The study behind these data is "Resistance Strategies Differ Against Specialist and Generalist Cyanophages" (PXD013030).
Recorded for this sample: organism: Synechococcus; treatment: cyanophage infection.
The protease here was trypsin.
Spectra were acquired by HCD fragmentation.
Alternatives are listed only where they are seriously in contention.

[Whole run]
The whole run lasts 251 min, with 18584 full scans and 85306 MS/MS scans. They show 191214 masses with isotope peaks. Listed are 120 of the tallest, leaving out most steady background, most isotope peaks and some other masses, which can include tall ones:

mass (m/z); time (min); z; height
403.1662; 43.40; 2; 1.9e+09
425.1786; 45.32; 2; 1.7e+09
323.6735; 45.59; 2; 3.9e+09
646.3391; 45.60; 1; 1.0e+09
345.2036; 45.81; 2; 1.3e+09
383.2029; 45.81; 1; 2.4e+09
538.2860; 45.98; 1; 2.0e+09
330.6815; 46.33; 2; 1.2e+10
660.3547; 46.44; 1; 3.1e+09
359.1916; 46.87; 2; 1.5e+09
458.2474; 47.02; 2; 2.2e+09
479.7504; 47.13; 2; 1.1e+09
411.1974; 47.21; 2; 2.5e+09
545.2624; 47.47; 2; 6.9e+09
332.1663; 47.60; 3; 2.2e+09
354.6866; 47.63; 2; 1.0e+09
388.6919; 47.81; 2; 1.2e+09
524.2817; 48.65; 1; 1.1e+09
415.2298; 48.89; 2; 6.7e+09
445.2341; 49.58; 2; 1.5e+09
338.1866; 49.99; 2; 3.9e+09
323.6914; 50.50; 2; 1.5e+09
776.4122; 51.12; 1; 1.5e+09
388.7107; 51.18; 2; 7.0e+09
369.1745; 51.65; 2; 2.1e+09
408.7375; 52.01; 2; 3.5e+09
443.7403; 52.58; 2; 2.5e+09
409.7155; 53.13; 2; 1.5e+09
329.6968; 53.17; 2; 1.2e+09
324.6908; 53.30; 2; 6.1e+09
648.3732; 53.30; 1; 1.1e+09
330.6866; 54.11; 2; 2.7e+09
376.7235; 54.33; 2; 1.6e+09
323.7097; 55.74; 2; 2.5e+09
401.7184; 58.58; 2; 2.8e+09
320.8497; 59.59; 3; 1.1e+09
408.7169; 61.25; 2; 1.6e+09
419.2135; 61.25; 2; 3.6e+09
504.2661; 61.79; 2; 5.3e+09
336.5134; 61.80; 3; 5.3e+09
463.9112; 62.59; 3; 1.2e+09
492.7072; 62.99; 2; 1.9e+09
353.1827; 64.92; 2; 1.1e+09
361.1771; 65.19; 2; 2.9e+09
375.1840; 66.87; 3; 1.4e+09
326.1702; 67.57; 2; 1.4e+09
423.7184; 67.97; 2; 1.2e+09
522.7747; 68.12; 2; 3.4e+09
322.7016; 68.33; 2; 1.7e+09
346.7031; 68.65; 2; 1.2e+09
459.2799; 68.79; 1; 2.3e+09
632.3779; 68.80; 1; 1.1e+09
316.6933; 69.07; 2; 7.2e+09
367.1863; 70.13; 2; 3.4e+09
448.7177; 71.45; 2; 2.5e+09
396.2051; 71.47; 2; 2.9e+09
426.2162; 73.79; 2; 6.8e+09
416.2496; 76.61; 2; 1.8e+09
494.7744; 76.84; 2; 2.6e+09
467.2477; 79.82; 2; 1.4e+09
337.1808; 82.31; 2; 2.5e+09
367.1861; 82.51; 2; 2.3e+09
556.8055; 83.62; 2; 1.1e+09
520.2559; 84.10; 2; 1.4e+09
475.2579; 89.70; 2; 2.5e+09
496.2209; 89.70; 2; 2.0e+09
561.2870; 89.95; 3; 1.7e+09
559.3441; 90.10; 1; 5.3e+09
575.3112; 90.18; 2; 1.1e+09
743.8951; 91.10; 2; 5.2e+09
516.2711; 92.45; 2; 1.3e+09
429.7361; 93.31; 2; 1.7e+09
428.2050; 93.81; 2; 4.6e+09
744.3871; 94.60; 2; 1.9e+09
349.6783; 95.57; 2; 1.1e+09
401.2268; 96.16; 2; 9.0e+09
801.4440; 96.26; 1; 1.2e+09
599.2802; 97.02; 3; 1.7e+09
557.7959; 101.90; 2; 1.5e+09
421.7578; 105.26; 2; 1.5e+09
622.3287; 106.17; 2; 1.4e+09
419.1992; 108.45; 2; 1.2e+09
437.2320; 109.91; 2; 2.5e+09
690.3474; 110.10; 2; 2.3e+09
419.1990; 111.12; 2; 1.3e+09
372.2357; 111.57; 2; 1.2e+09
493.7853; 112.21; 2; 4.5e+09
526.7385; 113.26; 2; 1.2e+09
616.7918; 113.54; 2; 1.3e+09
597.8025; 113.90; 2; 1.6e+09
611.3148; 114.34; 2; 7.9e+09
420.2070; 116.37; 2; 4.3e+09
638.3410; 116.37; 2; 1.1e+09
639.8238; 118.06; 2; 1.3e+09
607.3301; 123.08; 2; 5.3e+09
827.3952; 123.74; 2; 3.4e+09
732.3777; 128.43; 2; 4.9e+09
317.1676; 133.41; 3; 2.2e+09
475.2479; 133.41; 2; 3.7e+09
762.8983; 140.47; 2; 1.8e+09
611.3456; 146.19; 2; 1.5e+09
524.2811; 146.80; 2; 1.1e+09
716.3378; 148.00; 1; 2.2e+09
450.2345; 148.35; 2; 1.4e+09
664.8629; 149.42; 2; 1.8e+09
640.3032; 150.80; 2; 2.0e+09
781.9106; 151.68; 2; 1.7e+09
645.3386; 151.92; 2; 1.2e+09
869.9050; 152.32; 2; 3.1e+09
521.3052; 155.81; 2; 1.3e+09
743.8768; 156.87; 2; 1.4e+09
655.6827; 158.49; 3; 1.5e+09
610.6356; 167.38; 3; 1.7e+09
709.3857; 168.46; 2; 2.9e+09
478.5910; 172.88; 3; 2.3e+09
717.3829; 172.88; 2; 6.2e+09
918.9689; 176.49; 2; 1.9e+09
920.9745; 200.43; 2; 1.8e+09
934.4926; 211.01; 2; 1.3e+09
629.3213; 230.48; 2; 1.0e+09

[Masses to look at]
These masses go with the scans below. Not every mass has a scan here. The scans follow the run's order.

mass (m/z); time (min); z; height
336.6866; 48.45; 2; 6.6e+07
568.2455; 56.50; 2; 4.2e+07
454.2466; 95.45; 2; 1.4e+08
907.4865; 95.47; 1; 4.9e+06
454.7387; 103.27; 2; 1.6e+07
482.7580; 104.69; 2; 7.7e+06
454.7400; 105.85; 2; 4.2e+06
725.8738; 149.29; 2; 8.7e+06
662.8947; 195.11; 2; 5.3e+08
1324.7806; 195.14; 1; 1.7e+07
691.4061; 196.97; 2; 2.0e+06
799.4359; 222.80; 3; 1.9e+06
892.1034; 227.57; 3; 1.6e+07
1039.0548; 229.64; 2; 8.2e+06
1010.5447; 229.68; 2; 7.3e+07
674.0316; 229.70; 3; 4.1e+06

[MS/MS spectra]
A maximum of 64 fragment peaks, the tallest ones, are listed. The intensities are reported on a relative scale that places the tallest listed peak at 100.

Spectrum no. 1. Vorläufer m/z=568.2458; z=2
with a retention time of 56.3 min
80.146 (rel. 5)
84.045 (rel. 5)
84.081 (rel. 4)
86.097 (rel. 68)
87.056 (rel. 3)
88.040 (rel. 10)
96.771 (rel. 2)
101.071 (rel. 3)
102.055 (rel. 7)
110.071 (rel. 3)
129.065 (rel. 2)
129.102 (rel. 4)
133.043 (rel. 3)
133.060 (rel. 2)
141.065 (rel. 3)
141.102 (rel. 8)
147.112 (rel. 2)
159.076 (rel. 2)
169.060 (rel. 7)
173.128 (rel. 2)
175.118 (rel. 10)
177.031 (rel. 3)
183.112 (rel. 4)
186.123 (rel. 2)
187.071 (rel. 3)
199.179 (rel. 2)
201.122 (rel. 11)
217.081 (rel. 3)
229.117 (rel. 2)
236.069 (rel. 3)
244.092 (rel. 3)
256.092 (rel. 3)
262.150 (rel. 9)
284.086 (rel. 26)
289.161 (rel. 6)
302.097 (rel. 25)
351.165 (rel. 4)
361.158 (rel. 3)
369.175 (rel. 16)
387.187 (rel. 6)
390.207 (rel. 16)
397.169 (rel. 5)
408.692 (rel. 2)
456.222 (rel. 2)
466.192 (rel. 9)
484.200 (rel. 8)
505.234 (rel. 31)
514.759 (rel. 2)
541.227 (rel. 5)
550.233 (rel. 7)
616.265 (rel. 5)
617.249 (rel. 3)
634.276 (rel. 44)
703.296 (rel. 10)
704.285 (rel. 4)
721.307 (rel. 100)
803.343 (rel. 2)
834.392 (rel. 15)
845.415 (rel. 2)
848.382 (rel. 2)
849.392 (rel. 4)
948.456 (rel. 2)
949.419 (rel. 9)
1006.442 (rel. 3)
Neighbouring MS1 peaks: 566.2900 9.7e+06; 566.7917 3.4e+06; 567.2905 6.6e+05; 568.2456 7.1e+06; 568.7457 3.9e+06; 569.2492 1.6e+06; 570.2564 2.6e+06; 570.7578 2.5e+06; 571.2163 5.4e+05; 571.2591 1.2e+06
Peak assignments: 175.118 y1 | 262.150 y2 | 390.207 y3 | 505.234 y4 | 634.276 y5 | 721.307 y6 | 361.158 y6 2+ | 834.392 y7 | 949.419 y8 | 1006.442 y9 | 187.071 b2 | 302.097 b3 | 616.265 y5-H2O | 617.249 y5-NH3 | 703.296 y6-H2O | 704.285 y6-NH3 | 408.692 y7-H2O 2+ | 169.060 b2-H2O | 284.086 b3-H2O | 397.169 b4-H2O | 484.200 b5-H2O | 102.055 a1 | 159.076 a2 | 173.128 int. LS-CO | 183.112 int. LS-H2O | 201.122 int. LS | 217.081 int. SE | 229.117 int. DL | 244.092 int. DQ | 84.045 Imm-E-H2O | 86.097 Imm-L/I | 88.040 Imm-D | 101.071 Imm-Q
Sequence: EGDLSEDQSR
Probability correct: 99%

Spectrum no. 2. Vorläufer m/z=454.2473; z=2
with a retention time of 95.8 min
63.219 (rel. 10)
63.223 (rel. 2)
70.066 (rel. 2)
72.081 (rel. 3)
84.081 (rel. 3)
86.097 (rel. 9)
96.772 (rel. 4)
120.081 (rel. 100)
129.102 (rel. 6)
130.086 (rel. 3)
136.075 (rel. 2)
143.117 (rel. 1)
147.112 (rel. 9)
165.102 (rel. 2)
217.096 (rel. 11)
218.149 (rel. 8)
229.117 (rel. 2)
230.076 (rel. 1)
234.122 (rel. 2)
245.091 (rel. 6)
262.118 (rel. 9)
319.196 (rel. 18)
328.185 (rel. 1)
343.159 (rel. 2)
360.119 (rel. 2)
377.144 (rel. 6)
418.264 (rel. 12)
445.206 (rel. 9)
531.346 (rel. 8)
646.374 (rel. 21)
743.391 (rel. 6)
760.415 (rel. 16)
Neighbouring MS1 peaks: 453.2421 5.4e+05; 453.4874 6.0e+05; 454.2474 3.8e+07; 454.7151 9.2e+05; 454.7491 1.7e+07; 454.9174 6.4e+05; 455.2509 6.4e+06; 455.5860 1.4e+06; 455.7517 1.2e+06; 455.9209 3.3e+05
Peak assignments: 147.112 y1 | 218.149 y2 | 319.196 y3 | 418.264 y4 | 531.346 y5 | 646.374 y6 | 760.415 y7 | 262.118 b2 | 377.144 b3 | 129.102 y1-H2O | 130.086 y1-NH3 | 743.391 y7-NH3 | 245.091 b2-NH3 | 360.119 b3-NH3 | 234.122 a2 | 229.117 int. DL | 230.076 int. ND | 328.185 int. DLV | 343.159 int. NDL | 72.081 Imm-V | 84.081 Imm-K-NH3 | 86.097 Imm-L/I | 120.081 Imm-F
Sequence: FNDLVTAK
Probability correct: 99%

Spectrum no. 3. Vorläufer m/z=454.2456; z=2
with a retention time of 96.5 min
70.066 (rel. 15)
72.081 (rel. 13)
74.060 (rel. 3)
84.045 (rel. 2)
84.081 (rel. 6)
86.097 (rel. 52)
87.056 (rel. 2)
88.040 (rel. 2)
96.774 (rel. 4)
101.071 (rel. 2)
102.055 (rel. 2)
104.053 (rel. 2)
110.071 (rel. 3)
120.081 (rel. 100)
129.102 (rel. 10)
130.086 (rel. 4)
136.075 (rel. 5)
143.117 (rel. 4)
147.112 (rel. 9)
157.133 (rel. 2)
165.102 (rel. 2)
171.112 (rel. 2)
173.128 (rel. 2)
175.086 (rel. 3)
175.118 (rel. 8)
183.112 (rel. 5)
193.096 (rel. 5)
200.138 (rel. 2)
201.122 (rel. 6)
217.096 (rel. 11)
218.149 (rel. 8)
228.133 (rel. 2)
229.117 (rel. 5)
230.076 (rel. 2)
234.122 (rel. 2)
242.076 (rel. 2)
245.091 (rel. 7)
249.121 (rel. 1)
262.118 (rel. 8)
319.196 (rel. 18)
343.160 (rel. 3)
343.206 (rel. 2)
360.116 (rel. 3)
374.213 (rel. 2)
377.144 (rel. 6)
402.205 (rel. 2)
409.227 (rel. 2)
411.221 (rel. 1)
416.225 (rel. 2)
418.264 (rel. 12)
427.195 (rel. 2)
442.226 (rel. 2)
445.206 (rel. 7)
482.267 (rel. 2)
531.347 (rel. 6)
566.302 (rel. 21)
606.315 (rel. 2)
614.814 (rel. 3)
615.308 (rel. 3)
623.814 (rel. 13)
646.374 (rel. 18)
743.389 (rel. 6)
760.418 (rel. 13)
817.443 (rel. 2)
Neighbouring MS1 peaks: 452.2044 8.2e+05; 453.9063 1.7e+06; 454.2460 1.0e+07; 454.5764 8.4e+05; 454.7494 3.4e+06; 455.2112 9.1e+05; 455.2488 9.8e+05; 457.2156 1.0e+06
The same precursor as scan 2. The peaks in common include that scan's b3, y1, y2, y3, y4, y5, y6 and y7.
Peak assignments: 147.112 y1 | 218.149 y2 | 319.196 y3 | 418.264 y4 | 531.347 y5 | 646.374 y6 | 760.418 y7 | 262.118 b2 | 377.144 b3 | 129.102 y1-H2O | 130.086 y1-NH3 | 200.138 y2-H2O | 201.122 y2-NH3 | 743.389 y7-NH3 | 245.091 b2-NH3 | 360.116 b3-NH3 | 234.122 a2 | 229.117 int. DL | 230.076 int. ND | 343.160 int. NDL | 442.226 int. NDLV | 72.081 Imm-V | 74.060 Imm-T | 84.081 Imm-K-NH3 | 86.097 Imm-L/I | 87.056 Imm-N | 88.040 Imm-D | 120.081 Imm-F
Sequence: FNDLVTAK
Probability correct: 99%

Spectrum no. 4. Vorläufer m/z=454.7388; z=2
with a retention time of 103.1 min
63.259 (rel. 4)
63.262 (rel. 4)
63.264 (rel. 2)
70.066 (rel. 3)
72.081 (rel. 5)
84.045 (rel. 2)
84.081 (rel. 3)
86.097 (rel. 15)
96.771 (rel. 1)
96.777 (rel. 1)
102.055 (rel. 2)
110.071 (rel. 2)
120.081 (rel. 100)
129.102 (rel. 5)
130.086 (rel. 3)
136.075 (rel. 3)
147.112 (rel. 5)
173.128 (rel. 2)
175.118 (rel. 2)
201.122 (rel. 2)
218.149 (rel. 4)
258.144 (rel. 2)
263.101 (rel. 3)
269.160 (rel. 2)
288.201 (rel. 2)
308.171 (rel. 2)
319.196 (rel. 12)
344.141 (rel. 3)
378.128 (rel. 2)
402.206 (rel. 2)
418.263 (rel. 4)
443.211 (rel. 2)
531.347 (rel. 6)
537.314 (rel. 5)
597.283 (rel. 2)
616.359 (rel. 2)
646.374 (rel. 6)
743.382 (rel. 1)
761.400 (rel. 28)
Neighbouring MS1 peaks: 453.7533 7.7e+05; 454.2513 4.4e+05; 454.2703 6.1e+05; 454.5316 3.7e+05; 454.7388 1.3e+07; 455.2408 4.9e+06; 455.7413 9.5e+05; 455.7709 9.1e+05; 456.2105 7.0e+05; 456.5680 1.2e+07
Relative to scan 2, the neutral mass is about 0.98 Da heavier. Shared peaks include that scan's y1, y2, y3, y4, y5 and y6. Moved by the same mass: that scan's b2 to 263.101, b3 to 378.128, y7 to 761.400.
Peak assignments: 147.112 y1 | 218.149 y2 | 319.196 y3 | 418.263 y4 | 531.347 y5 | 646.374 y6 | 761.400 y7 | 263.101 b2 | 378.128 b3 | 129.102 y1-H2O | 130.086 y1-NH3 | 201.122 y2-NH3 | 344.141 int. N(deam)DL | 443.211 int. N(deam)DLV | 72.081 Imm-V | 84.081 Imm-K-NH3 | 86.097 Imm-L/I | 120.081 Imm-F
Sequence: FN(deam)DLVTAK
Probability correct: 99%

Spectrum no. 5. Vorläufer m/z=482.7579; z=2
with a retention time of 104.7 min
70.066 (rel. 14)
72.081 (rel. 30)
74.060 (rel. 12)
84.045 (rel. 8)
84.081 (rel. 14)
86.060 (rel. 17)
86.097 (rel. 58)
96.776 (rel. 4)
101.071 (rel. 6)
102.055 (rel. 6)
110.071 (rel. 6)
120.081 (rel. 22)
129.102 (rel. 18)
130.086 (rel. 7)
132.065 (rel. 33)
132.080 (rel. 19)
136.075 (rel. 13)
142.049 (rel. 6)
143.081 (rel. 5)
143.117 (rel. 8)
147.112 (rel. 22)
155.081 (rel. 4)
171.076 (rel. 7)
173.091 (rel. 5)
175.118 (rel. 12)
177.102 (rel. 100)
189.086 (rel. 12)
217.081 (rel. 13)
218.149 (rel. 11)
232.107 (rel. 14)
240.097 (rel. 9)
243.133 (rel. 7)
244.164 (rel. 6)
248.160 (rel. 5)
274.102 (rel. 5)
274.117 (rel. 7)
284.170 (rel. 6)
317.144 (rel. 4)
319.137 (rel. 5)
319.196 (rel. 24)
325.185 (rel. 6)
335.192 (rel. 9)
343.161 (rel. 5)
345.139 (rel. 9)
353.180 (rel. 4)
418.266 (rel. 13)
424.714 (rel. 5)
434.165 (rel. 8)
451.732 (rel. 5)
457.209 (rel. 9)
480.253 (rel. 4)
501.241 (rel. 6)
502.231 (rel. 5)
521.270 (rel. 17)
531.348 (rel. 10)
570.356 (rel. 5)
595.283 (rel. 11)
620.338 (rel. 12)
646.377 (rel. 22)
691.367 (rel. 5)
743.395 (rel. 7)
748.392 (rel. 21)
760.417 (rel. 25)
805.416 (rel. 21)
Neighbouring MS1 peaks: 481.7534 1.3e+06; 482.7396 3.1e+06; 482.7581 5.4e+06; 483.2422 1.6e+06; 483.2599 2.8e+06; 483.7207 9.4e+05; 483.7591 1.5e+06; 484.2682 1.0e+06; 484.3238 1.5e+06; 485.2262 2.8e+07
Against scan 2, this peptide measures about 57.02 Da heavier. Recurring here: scan 2's y1, y2, y3, y4, y5, y6 and y7. Shifted by that mass: that scan's b2 to 319.137, b3 to 434.165.
Peak assignments: 147.112 y1 | 218.149 y2 | 319.196 y3 | 418.266 y4 | 531.348 y5 | 646.377 y6 | 760.417 y7 | 319.137 b2 | 434.165 b3 | 129.102 y1-H2O | 130.086 y1-NH3 | 743.395 y7-NH3 | 177.102 a1 | 155.081 int. TA-H2O | 173.091 int. TA | 343.161 int. NDL | 72.081 Imm-V | 74.060 Imm-T | 84.081 Imm-K-NH3 | 86.097 Imm-L/I | 120.081 Imm-F
Sequence: (cam)-FNDLVTAK
Probability correct: 85%

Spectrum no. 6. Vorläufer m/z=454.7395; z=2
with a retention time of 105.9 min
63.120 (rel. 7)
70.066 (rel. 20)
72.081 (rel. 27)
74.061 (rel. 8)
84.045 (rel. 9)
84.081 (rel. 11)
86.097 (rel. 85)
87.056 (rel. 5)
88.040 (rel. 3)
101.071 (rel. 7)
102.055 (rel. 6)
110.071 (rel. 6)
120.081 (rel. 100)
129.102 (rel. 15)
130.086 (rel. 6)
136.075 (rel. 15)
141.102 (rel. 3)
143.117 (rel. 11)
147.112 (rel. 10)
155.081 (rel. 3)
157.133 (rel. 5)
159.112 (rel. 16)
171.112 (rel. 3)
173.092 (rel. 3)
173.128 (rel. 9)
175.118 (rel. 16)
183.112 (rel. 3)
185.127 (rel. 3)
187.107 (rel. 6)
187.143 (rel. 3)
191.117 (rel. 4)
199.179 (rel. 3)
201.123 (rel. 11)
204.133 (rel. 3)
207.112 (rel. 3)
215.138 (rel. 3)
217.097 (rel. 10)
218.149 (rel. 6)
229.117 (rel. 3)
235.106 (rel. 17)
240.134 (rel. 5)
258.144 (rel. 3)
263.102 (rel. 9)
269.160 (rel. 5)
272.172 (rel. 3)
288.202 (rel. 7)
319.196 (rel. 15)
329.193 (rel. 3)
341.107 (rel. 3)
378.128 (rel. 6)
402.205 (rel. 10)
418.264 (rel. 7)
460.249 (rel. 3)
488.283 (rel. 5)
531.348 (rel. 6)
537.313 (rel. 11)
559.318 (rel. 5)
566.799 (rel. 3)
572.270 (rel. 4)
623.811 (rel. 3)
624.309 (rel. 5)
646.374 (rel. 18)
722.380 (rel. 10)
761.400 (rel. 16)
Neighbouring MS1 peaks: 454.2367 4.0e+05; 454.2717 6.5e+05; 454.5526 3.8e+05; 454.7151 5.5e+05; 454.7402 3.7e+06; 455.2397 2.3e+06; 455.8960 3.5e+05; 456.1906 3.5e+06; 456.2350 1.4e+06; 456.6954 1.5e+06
The same precursor as scan 4, but 3 min later. The peaks in common include that scan's b3, y1, y2, y3, y4, y5, y6 and y7.
Peak assignments: 147.112 y1 | 218.149 y2 | 319.196 y3 | 418.264 y4 | 531.348 y5 | 646.374 y6 | 761.400 y7 | 263.102 b2 | 378.128 b3 | 129.102 y1-H2O | 130.086 y1-NH3 | 201.123 y2-NH3 | 572.270 b5-H2O | 235.106 a2 | 155.081 int. TA-H2O | 173.092 int. TA | 229.117 int. DL | 72.081 Imm-V | 74.061 Imm-T | 84.081 Imm-K-NH3 | 86.097 Imm-L/I | 88.040 Imm-D | 120.081 Imm-F
Sequence: FN(deam)DLVTAK
Probability correct: 99%

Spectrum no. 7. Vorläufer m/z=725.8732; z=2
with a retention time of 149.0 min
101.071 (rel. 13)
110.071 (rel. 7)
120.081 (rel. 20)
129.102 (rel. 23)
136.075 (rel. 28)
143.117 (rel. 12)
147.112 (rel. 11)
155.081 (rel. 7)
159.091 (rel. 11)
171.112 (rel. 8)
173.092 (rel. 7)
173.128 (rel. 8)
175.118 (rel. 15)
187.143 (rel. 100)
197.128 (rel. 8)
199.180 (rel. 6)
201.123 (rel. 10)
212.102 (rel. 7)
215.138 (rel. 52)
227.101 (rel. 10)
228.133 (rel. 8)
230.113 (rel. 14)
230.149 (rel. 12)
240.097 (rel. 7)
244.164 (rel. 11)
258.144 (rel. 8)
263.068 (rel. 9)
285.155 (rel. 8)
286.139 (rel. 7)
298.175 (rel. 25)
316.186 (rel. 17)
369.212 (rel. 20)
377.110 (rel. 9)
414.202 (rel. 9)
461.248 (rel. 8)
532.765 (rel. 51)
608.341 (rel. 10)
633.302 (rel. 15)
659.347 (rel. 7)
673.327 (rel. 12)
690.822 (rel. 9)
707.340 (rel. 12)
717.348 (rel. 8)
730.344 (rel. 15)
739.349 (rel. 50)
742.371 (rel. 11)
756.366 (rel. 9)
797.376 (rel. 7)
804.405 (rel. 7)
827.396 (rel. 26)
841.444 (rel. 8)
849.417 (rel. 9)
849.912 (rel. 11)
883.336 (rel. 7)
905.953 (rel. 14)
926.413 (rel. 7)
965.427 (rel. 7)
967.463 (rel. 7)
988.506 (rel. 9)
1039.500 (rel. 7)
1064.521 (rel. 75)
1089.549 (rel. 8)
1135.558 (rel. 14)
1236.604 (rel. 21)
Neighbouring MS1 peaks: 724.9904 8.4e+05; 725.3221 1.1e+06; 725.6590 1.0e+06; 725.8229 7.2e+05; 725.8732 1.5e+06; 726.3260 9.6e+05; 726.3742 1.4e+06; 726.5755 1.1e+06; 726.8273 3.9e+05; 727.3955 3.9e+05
Peak assignments: 147.112 y1 | 804.405 y7 | 967.463 y8 | 1064.521 y9 | 532.765 y9 2+ | 1135.558 y10 | 1236.604 y11 | 215.138 b2 | 316.186 b3 | 129.102 y1-H2O | 197.128 b2-H2O | 298.175 b3-H2O | 369.212 b4-H2O | 187.143 a2 | 155.081 int. TA-H2O | 173.092 int. TA | 136.075 Imm-Y
Sequence: TLTAPYNDLESVK
Probability correct: 99%

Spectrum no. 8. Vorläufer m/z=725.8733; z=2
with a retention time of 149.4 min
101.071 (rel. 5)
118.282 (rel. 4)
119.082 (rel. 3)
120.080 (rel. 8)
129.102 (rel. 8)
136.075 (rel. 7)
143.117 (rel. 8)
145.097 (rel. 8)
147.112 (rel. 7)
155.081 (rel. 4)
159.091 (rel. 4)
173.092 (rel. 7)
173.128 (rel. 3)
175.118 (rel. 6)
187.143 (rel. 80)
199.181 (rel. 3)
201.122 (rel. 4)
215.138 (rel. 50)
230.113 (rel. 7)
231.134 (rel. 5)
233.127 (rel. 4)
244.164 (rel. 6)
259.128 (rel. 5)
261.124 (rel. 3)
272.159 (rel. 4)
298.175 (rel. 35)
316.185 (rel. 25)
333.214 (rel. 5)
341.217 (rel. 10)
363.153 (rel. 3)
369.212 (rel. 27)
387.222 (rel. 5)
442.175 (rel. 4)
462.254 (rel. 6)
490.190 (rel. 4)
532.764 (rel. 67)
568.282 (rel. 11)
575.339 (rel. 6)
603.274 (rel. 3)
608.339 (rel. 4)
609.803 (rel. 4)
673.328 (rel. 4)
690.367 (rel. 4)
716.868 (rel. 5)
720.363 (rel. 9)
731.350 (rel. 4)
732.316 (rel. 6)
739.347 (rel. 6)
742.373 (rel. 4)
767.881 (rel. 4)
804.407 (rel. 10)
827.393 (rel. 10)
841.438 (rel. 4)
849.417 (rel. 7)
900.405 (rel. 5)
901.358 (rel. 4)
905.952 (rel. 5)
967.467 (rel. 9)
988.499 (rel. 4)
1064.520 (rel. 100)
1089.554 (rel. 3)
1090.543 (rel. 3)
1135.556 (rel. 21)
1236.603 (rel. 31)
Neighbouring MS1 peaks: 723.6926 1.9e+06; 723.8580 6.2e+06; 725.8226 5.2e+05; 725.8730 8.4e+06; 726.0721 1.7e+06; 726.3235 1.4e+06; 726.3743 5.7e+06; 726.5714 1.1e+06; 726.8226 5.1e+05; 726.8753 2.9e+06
Same precursor as scan 7 and at about the same time. Recurring here: scan 7's b3, y1, y7, y8, y9, y9 2+, y10 and y11.
Peak assignments: 147.112 y1 | 333.214 y3 | 462.254 y4 | 575.339 y5 | 690.367 y6 | 804.407 y7 | 967.467 y8 | 1064.520 y9 | 532.764 y9 2+ | 1135.556 y10 | 568.282 y10 2+ | 1236.603 y11 | 215.138 b2 | 316.185 b3 | 387.222 b4 | 129.102 y1-H2O | 609.803 y11-H2O 2+ | 298.175 b3-H2O | 369.212 b4-H2O | 187.143 a2 | 716.868 precursor-H2O 2+ | 145.097 int. TA-CO | 155.081 int. TA-H2O | 173.092 int. TA | 233.127 int. PY-CO | 261.124 int. PY | 490.190 int. PYND | 603.274 int. PYNDL | 732.316 int. PYNDLE | 136.075 Imm-Y
Sequence: TLTAPYNDLESVK
Probability correct: 99%

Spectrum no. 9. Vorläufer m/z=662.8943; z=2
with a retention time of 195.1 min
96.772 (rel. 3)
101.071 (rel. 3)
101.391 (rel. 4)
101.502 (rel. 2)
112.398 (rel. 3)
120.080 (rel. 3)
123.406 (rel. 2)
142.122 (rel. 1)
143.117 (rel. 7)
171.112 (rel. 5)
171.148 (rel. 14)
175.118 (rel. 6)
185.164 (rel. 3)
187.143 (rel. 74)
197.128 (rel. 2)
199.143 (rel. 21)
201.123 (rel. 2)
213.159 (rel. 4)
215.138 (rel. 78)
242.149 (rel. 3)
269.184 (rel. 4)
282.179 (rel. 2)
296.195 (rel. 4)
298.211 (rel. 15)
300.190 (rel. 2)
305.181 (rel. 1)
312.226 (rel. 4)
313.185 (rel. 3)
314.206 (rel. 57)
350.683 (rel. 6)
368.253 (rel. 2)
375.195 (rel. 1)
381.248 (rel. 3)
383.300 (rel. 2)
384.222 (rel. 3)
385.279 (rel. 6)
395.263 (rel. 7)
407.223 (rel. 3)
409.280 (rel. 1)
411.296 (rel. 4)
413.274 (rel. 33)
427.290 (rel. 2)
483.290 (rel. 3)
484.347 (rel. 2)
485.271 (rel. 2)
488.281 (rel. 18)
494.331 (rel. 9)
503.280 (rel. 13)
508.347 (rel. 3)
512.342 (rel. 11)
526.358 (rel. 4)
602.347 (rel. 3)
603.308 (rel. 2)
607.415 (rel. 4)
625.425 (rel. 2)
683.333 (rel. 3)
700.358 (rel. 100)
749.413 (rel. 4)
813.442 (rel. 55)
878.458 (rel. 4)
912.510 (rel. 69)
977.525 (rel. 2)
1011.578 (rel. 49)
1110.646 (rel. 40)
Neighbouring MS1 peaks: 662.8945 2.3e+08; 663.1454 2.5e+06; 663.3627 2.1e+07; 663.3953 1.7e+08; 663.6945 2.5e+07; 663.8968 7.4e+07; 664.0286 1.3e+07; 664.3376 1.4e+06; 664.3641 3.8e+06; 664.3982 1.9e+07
Peak assignments: 175.118 y1 | 375.195 y3 | 488.281 y4 | 603.308 y5 | 700.358 y6 | 350.683 y6 2+ | 813.442 y7 | 407.223 y7 2+ | 912.510 y8 | 1011.578 y9 | 1110.646 y10 | 215.138 b2 | 314.206 b3 | 413.274 b4 | 512.342 b5 | 625.425 b6 | 683.333 y6-NH3 | 197.128 b2-H2O | 296.195 b3-H2O | 395.263 b4-H2O | 494.331 b5-H2O | 607.415 b6-H2O | 187.143 a2 | 385.279 a4 | 484.347 a5 | 171.148 int. VV-CO | 185.164 int. IV-CO | 199.143 int. VV | 213.159 int. IV | 298.211 int. VVV | 312.226 int. IVV | 409.280 int. VVLP | 411.296 int. IVVV
Sequence: TIVVVLPDLAER
Probability correct: 99%

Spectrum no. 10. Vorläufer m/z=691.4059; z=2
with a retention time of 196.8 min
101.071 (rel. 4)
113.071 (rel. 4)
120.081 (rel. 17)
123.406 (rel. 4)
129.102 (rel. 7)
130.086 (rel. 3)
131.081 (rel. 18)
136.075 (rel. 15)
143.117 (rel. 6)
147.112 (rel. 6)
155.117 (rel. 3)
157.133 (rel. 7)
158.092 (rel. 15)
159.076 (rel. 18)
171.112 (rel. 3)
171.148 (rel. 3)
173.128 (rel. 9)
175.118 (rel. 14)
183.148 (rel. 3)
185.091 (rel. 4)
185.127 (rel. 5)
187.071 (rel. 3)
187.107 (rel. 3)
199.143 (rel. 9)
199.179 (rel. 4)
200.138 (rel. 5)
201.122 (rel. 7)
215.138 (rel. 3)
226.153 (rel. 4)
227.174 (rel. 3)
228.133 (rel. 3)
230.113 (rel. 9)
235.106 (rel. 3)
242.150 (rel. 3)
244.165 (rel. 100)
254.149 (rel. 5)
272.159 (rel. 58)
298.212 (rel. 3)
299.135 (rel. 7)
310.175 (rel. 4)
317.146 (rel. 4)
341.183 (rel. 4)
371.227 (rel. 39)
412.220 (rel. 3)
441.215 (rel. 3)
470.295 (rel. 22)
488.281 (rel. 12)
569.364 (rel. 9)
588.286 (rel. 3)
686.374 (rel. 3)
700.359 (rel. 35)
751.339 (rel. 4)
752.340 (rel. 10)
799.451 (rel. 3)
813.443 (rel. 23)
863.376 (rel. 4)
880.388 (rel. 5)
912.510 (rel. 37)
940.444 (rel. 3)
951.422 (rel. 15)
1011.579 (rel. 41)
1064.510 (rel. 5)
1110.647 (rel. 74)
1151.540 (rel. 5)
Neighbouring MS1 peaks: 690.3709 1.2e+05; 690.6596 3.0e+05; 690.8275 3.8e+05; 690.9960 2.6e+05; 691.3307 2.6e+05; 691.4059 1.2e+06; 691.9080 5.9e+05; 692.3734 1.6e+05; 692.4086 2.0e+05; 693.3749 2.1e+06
Compared with scan 9, the neutral mass is about 57.02 Da heavier. Recurring here: that scan's y1, y4, y6, y7, y8, y9 and y10. Shifted by that mass: scan 9's b2 to 272.159, b3 to 371.227, b4 to 470.295, b5 to 569.364.
Peak assignments: 175.118 y1 | 488.281 y4 | 700.359 y6 | 813.443 y7 | 912.510 y8 | 1011.579 y9 | 1110.647 y10 | 159.076 b1 | 272.159 b2 | 371.227 b3 | 470.295 b4 | 569.364 b5 | 158.092 y1-NH3 | 254.149 b2-H2O | 131.081 a1 | 244.165 a2 | 157.133 int. LA-CO | 171.148 int. VV-CO | 185.127 int. LA | 199.143 int. VV | 298.212 int. VVV
Sequence: (cam)-TIVVVLPDLAER
Probability correct: 85%

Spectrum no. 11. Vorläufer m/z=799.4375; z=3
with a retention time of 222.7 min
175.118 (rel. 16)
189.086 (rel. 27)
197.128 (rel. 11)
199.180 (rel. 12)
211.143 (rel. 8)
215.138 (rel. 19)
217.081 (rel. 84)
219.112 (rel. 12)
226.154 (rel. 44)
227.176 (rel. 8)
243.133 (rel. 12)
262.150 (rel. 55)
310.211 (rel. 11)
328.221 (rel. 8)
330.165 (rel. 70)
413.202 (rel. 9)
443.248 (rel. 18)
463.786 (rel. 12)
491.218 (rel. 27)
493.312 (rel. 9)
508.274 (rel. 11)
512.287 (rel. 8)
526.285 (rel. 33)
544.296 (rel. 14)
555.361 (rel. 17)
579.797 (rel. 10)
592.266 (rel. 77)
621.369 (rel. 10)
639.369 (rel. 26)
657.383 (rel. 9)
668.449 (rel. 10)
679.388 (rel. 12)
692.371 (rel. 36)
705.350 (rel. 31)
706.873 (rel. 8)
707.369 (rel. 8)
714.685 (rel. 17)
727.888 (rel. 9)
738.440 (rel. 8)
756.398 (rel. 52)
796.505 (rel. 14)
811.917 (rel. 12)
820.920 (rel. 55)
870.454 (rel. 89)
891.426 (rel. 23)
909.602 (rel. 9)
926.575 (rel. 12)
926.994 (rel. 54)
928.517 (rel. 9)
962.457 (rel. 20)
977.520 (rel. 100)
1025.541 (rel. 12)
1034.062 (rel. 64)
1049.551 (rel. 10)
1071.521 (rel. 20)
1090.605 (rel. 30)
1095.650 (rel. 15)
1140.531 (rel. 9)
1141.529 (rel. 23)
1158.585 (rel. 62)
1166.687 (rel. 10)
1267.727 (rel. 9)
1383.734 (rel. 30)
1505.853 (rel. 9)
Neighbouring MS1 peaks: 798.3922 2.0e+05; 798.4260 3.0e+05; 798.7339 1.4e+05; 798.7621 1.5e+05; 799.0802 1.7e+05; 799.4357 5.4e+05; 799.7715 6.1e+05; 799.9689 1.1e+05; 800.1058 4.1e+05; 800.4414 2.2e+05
Peak assignments: 175.118 y1 | 262.150 y2 | 491.218 y5 | 592.266 y6 | 705.350 y7 | 891.426 y8 | 962.457 y9 | 1158.585 y11 | 579.797 y11 2+ | 1383.734 y13 | 692.371 y13 2+ | 727.888 y14 2+ | 756.398 y15 2+ | 820.920 y16 2+ | 870.454 y17 2+ | 926.994 y18 2+ | 977.520 y19 2+ | 1034.062 y20 2+ | 1090.605 y21 2+ | 217.081 b2 | 330.165 b3 | 443.248 b4 | 544.296 b5 | 657.383 b6 | 1505.853 b15 | 811.917 y16-H2O 2+ | 1025.541 y20-NH3 2+ | 526.285 b5-H2O | 639.369 b6-H2O | 738.440 b7-H2O | 189.086 a2 | 197.128 int. PV | 199.180 int. IL-CO | 215.138 int. LT | 226.154 int. PK | 227.176 int. IL | 243.133 int. EI | 310.211 int. ILT-H2O | 328.221 int. ILT | 493.312 int. PKPVA | 679.388 int. PKPVAW
Sequence: SEILTLVEGAPKPVAWITGGDSR
Probability correct: 90%

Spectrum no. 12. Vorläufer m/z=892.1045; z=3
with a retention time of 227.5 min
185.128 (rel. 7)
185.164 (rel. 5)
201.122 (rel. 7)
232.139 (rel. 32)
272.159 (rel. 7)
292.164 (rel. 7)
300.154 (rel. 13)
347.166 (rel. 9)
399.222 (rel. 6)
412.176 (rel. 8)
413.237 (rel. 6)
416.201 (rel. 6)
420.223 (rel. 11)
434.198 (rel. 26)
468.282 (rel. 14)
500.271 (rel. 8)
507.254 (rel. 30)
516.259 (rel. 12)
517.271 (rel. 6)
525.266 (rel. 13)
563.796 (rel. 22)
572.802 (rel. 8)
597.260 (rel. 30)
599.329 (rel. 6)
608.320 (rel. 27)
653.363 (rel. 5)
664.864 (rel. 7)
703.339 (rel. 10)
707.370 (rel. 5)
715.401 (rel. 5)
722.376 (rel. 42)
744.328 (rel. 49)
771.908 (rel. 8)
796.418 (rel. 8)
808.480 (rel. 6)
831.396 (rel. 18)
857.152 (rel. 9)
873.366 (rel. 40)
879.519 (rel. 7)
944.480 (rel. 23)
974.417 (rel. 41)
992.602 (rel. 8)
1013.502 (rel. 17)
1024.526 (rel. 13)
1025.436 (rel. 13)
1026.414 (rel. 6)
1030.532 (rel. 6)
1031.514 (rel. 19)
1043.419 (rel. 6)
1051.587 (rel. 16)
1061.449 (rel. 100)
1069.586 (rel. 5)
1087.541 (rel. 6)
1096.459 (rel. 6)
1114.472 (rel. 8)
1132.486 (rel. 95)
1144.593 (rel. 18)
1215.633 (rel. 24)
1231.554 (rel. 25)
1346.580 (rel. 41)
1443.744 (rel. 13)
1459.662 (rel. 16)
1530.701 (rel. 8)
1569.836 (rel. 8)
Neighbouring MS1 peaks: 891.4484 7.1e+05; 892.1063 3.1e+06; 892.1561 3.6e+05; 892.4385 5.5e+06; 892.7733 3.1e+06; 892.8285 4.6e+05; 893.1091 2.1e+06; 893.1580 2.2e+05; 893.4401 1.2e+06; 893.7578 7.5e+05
Peak assignments: 232.139 y2 | 347.166 y3 | 434.198 y4 | 597.260 y5 | 744.328 y6 | 873.366 y7 | 974.417 y8 | 1061.449 y9 | 1132.486 y10 | 1231.554 y11 | 1346.580 y12 | 1459.662 y13 | 1530.701 y14 | 420.223 b4 | 517.271 b5 | 703.339 b7 | 831.396 b8 | 416.201 b8 2+ | 944.480 b9 | 1031.514 b10 | 516.259 b10 2+ | 1144.593 b11 | 572.802 b11 2+ | 1215.633 b12 | 608.320 b12 2+ | 664.864 b13 2+ | 1443.744 b14 | 722.376 b14 2+ | 771.908 b15 2+ | 1114.472 y10-H2O | 1013.502 b10-H2O | 507.254 b10-H2O 2+ | 563.796 b11-H2O 2+ | 185.128 int. LA | 201.122 int. IS | 272.159 int. SLA | 292.164 int. YK | 300.154 int. ALD | 399.222 int. ALDV | 413.237 int. LALD | 525.266 int. PGEQI
Sequence: AGYKPGEQISLALDVASTEFYSDGR
Probability correct: 99%

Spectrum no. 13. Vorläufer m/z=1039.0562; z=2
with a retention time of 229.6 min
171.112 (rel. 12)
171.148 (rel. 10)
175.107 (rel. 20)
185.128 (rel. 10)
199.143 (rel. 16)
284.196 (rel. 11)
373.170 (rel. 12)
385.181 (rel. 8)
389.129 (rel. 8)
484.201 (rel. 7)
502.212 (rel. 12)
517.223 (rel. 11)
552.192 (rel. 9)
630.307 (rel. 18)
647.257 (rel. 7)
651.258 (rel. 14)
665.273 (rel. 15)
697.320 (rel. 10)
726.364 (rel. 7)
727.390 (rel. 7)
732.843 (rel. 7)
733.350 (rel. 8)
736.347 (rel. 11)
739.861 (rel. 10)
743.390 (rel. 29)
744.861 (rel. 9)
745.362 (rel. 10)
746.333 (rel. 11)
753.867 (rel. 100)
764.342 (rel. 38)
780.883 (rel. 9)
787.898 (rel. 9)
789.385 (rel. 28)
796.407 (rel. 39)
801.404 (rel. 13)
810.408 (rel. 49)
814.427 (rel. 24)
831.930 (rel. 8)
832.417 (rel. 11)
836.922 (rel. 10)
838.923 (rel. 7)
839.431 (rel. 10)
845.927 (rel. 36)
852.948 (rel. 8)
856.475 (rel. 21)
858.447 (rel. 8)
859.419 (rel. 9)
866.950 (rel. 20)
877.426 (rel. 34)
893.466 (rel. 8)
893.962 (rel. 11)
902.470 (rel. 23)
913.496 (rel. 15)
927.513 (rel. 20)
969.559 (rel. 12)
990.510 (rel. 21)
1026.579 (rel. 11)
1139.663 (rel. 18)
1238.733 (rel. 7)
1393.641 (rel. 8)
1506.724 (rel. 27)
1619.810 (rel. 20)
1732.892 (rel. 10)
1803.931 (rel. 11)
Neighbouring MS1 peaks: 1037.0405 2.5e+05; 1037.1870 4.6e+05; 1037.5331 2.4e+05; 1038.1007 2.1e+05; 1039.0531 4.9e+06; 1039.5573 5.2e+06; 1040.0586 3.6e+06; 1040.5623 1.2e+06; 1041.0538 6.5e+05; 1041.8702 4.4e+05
Peak assignments: 175.107 y2 | 171.112 b2 | 373.170 b4 | 502.212 b5 | 665.273 b6 | 764.342 b7 | 877.426 b8 | 990.510 b9 | 1506.724 b13 | 753.867 b13 2+ | 1619.810 b14 | 810.408 b14 2+ | 1732.892 b15 | 866.950 b15 2+ | 1803.931 b16 | 902.470 b16 2+ | 484.201 b5-H2O | 746.333 b7-H2O | 859.419 b8-H2O | 744.861 b13-H2O 2+ | 801.404 b14-H2O 2+ | 893.466 b16-H2O 2+ | 893.962 b16-NH3 2+ | 736.347 a7 | 171.148 int. VV-CO | 185.128 int. LA | 199.143 int. VV | 284.196 int. LAV | 389.129 int. GSDE | 517.223 int. SEK(cam)D | 745.362 b13-H2O 2+ M+1
Sequence: LGSDEYVLLSEK(cam)DILAVVG
Probability correct: 50%
Also possible: LGSDEYVLLSE(cam)KDILAVVG, 15%; LGSDEYVLLSEKD(cam)ILAVVG, 10%

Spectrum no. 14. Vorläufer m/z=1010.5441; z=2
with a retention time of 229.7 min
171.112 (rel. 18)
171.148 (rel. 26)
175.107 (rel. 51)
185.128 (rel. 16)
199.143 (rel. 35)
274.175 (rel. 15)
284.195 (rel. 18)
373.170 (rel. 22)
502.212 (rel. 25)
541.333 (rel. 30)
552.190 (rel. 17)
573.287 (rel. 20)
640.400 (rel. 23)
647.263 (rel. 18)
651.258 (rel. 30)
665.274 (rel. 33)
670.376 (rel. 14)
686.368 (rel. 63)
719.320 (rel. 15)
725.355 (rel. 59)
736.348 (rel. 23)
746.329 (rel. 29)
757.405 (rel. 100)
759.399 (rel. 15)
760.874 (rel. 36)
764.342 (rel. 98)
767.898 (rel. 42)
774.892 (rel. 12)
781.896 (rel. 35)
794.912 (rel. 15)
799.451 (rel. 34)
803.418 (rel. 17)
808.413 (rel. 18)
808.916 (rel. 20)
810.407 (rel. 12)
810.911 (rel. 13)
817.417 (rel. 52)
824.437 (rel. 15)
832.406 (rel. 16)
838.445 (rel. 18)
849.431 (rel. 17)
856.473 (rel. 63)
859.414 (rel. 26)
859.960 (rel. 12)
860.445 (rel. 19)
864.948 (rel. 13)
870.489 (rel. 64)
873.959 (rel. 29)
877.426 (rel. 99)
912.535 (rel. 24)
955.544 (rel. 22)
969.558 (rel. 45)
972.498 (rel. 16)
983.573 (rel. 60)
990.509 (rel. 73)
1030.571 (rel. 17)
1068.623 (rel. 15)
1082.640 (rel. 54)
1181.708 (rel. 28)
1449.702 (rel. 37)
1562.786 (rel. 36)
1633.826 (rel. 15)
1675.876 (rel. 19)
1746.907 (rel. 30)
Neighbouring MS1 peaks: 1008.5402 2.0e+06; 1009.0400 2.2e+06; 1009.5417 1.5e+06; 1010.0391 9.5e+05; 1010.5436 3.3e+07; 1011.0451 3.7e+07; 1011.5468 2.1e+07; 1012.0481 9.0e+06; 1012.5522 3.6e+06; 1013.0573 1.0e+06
Peak assignments: 175.107 y2 | 274.175 y3 | 1030.571 y10 | 171.112 b2 | 373.170 b4 | 502.212 b5 | 665.274 b6 | 764.342 b7 | 877.426 b8 | 990.509 b9 | 1449.702 b13 | 725.355 b13 2+ | 1562.786 b14 | 781.896 b14 2+ | 1675.876 b15 | 838.445 b15 2+ | 1746.907 b16 | 873.959 b16 2+ | 647.263 b6-H2O | 746.329 b7-H2O | 859.414 b8-H2O | 972.498 b9-H2O | 864.948 b16-H2O 2+ | 736.348 a7 | 849.431 a8 | 171.148 int. VV-CO | 185.128 int. LA | 199.143 int. VV | 284.195 int. LAV
Sequence: LGSDEYVLLSEKDILAVVG
Probability correct: 99%

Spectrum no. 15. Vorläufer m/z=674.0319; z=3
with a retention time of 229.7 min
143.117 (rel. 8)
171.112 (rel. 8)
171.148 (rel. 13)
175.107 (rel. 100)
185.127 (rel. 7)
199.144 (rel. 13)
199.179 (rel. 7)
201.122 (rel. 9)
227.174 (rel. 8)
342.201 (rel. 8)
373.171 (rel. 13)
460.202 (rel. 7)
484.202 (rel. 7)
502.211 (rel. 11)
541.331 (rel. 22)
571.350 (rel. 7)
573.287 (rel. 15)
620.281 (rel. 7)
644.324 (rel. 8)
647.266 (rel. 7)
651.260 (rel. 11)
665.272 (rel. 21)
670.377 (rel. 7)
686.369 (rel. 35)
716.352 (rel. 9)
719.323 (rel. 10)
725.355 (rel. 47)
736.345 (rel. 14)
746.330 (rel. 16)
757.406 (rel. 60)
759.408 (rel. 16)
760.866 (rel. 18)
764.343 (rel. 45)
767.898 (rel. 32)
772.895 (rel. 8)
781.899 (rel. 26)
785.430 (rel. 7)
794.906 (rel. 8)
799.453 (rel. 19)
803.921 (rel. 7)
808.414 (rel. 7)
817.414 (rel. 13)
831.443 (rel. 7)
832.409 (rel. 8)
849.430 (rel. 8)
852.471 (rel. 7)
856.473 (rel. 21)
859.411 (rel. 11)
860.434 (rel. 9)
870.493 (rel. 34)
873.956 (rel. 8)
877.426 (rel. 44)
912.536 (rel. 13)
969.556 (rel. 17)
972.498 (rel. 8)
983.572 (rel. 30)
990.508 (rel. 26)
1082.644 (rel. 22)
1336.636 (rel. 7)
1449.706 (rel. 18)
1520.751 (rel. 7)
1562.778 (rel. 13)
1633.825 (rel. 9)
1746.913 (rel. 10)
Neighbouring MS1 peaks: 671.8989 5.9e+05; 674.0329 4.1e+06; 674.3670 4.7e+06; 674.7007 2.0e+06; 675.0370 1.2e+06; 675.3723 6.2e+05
Same neutral mass as scan 14, in a different charge state and at about the same time. Recurring here: scan 14's b9, b13, b13 2+, b14, b14 2+, b16, b16 2+ and y2.
Peak assignments: 175.107 y2 | 171.112 b2 | 373.171 b4 | 502.211 b5 | 665.272 b6 | 764.343 b7 | 877.426 b8 | 990.508 b9 | 1449.706 b13 | 725.355 b13 2+ | 1562.778 b14 | 781.899 b14 2+ | 1746.913 b16 | 873.956 b16 2+ | 484.202 b5-H2O | 647.266 b6-H2O | 746.330 b7-H2O | 859.411 b8-H2O | 972.498 b9-H2O | 716.352 b13-H2O 2+ | 772.895 b14-H2O 2+ | 143.117 a2 | 736.345 a7 | 849.430 a8 | 171.148 int. VV-CO | 185.127 int. LA | 199.144 int. VV | 199.179 int. LL-CO | 201.122 int. LS | 227.174 int. LL | 342.201 int. DIL | 460.202 int. SEKD
Sequence: LGSDEYVLLSEKDILAVVG
Probability correct: 98%

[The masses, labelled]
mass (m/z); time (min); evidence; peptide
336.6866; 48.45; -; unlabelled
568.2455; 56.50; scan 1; EGDLSEDQSR
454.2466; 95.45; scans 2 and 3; FNDLVTAK
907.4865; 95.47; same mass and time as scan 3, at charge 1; FNDLVTAK
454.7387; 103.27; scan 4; FN(deam)DLVTAK
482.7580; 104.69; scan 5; (cam)-FNDLVTAK
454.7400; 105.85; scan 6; FN(deam)DLVTAK
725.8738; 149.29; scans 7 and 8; TLTAPYNDLESVK
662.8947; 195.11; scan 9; TIVVVLPDLAER
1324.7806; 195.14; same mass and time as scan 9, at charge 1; TIVVVLPDLAER
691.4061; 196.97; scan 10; (cam)-TIVVVLPDLAER
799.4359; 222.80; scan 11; SEILTLVEGAPKPVAWITGGDSR
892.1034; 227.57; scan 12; AGYKPGEQISLALDVASTEFYSDGR
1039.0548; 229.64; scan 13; LGSDEYVLLSEK(cam)DILAVVG (uncertain)
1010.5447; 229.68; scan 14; LGSDEYVLLSEKDILAVVG
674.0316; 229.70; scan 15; LGSDEYVLLSEKDILAVVG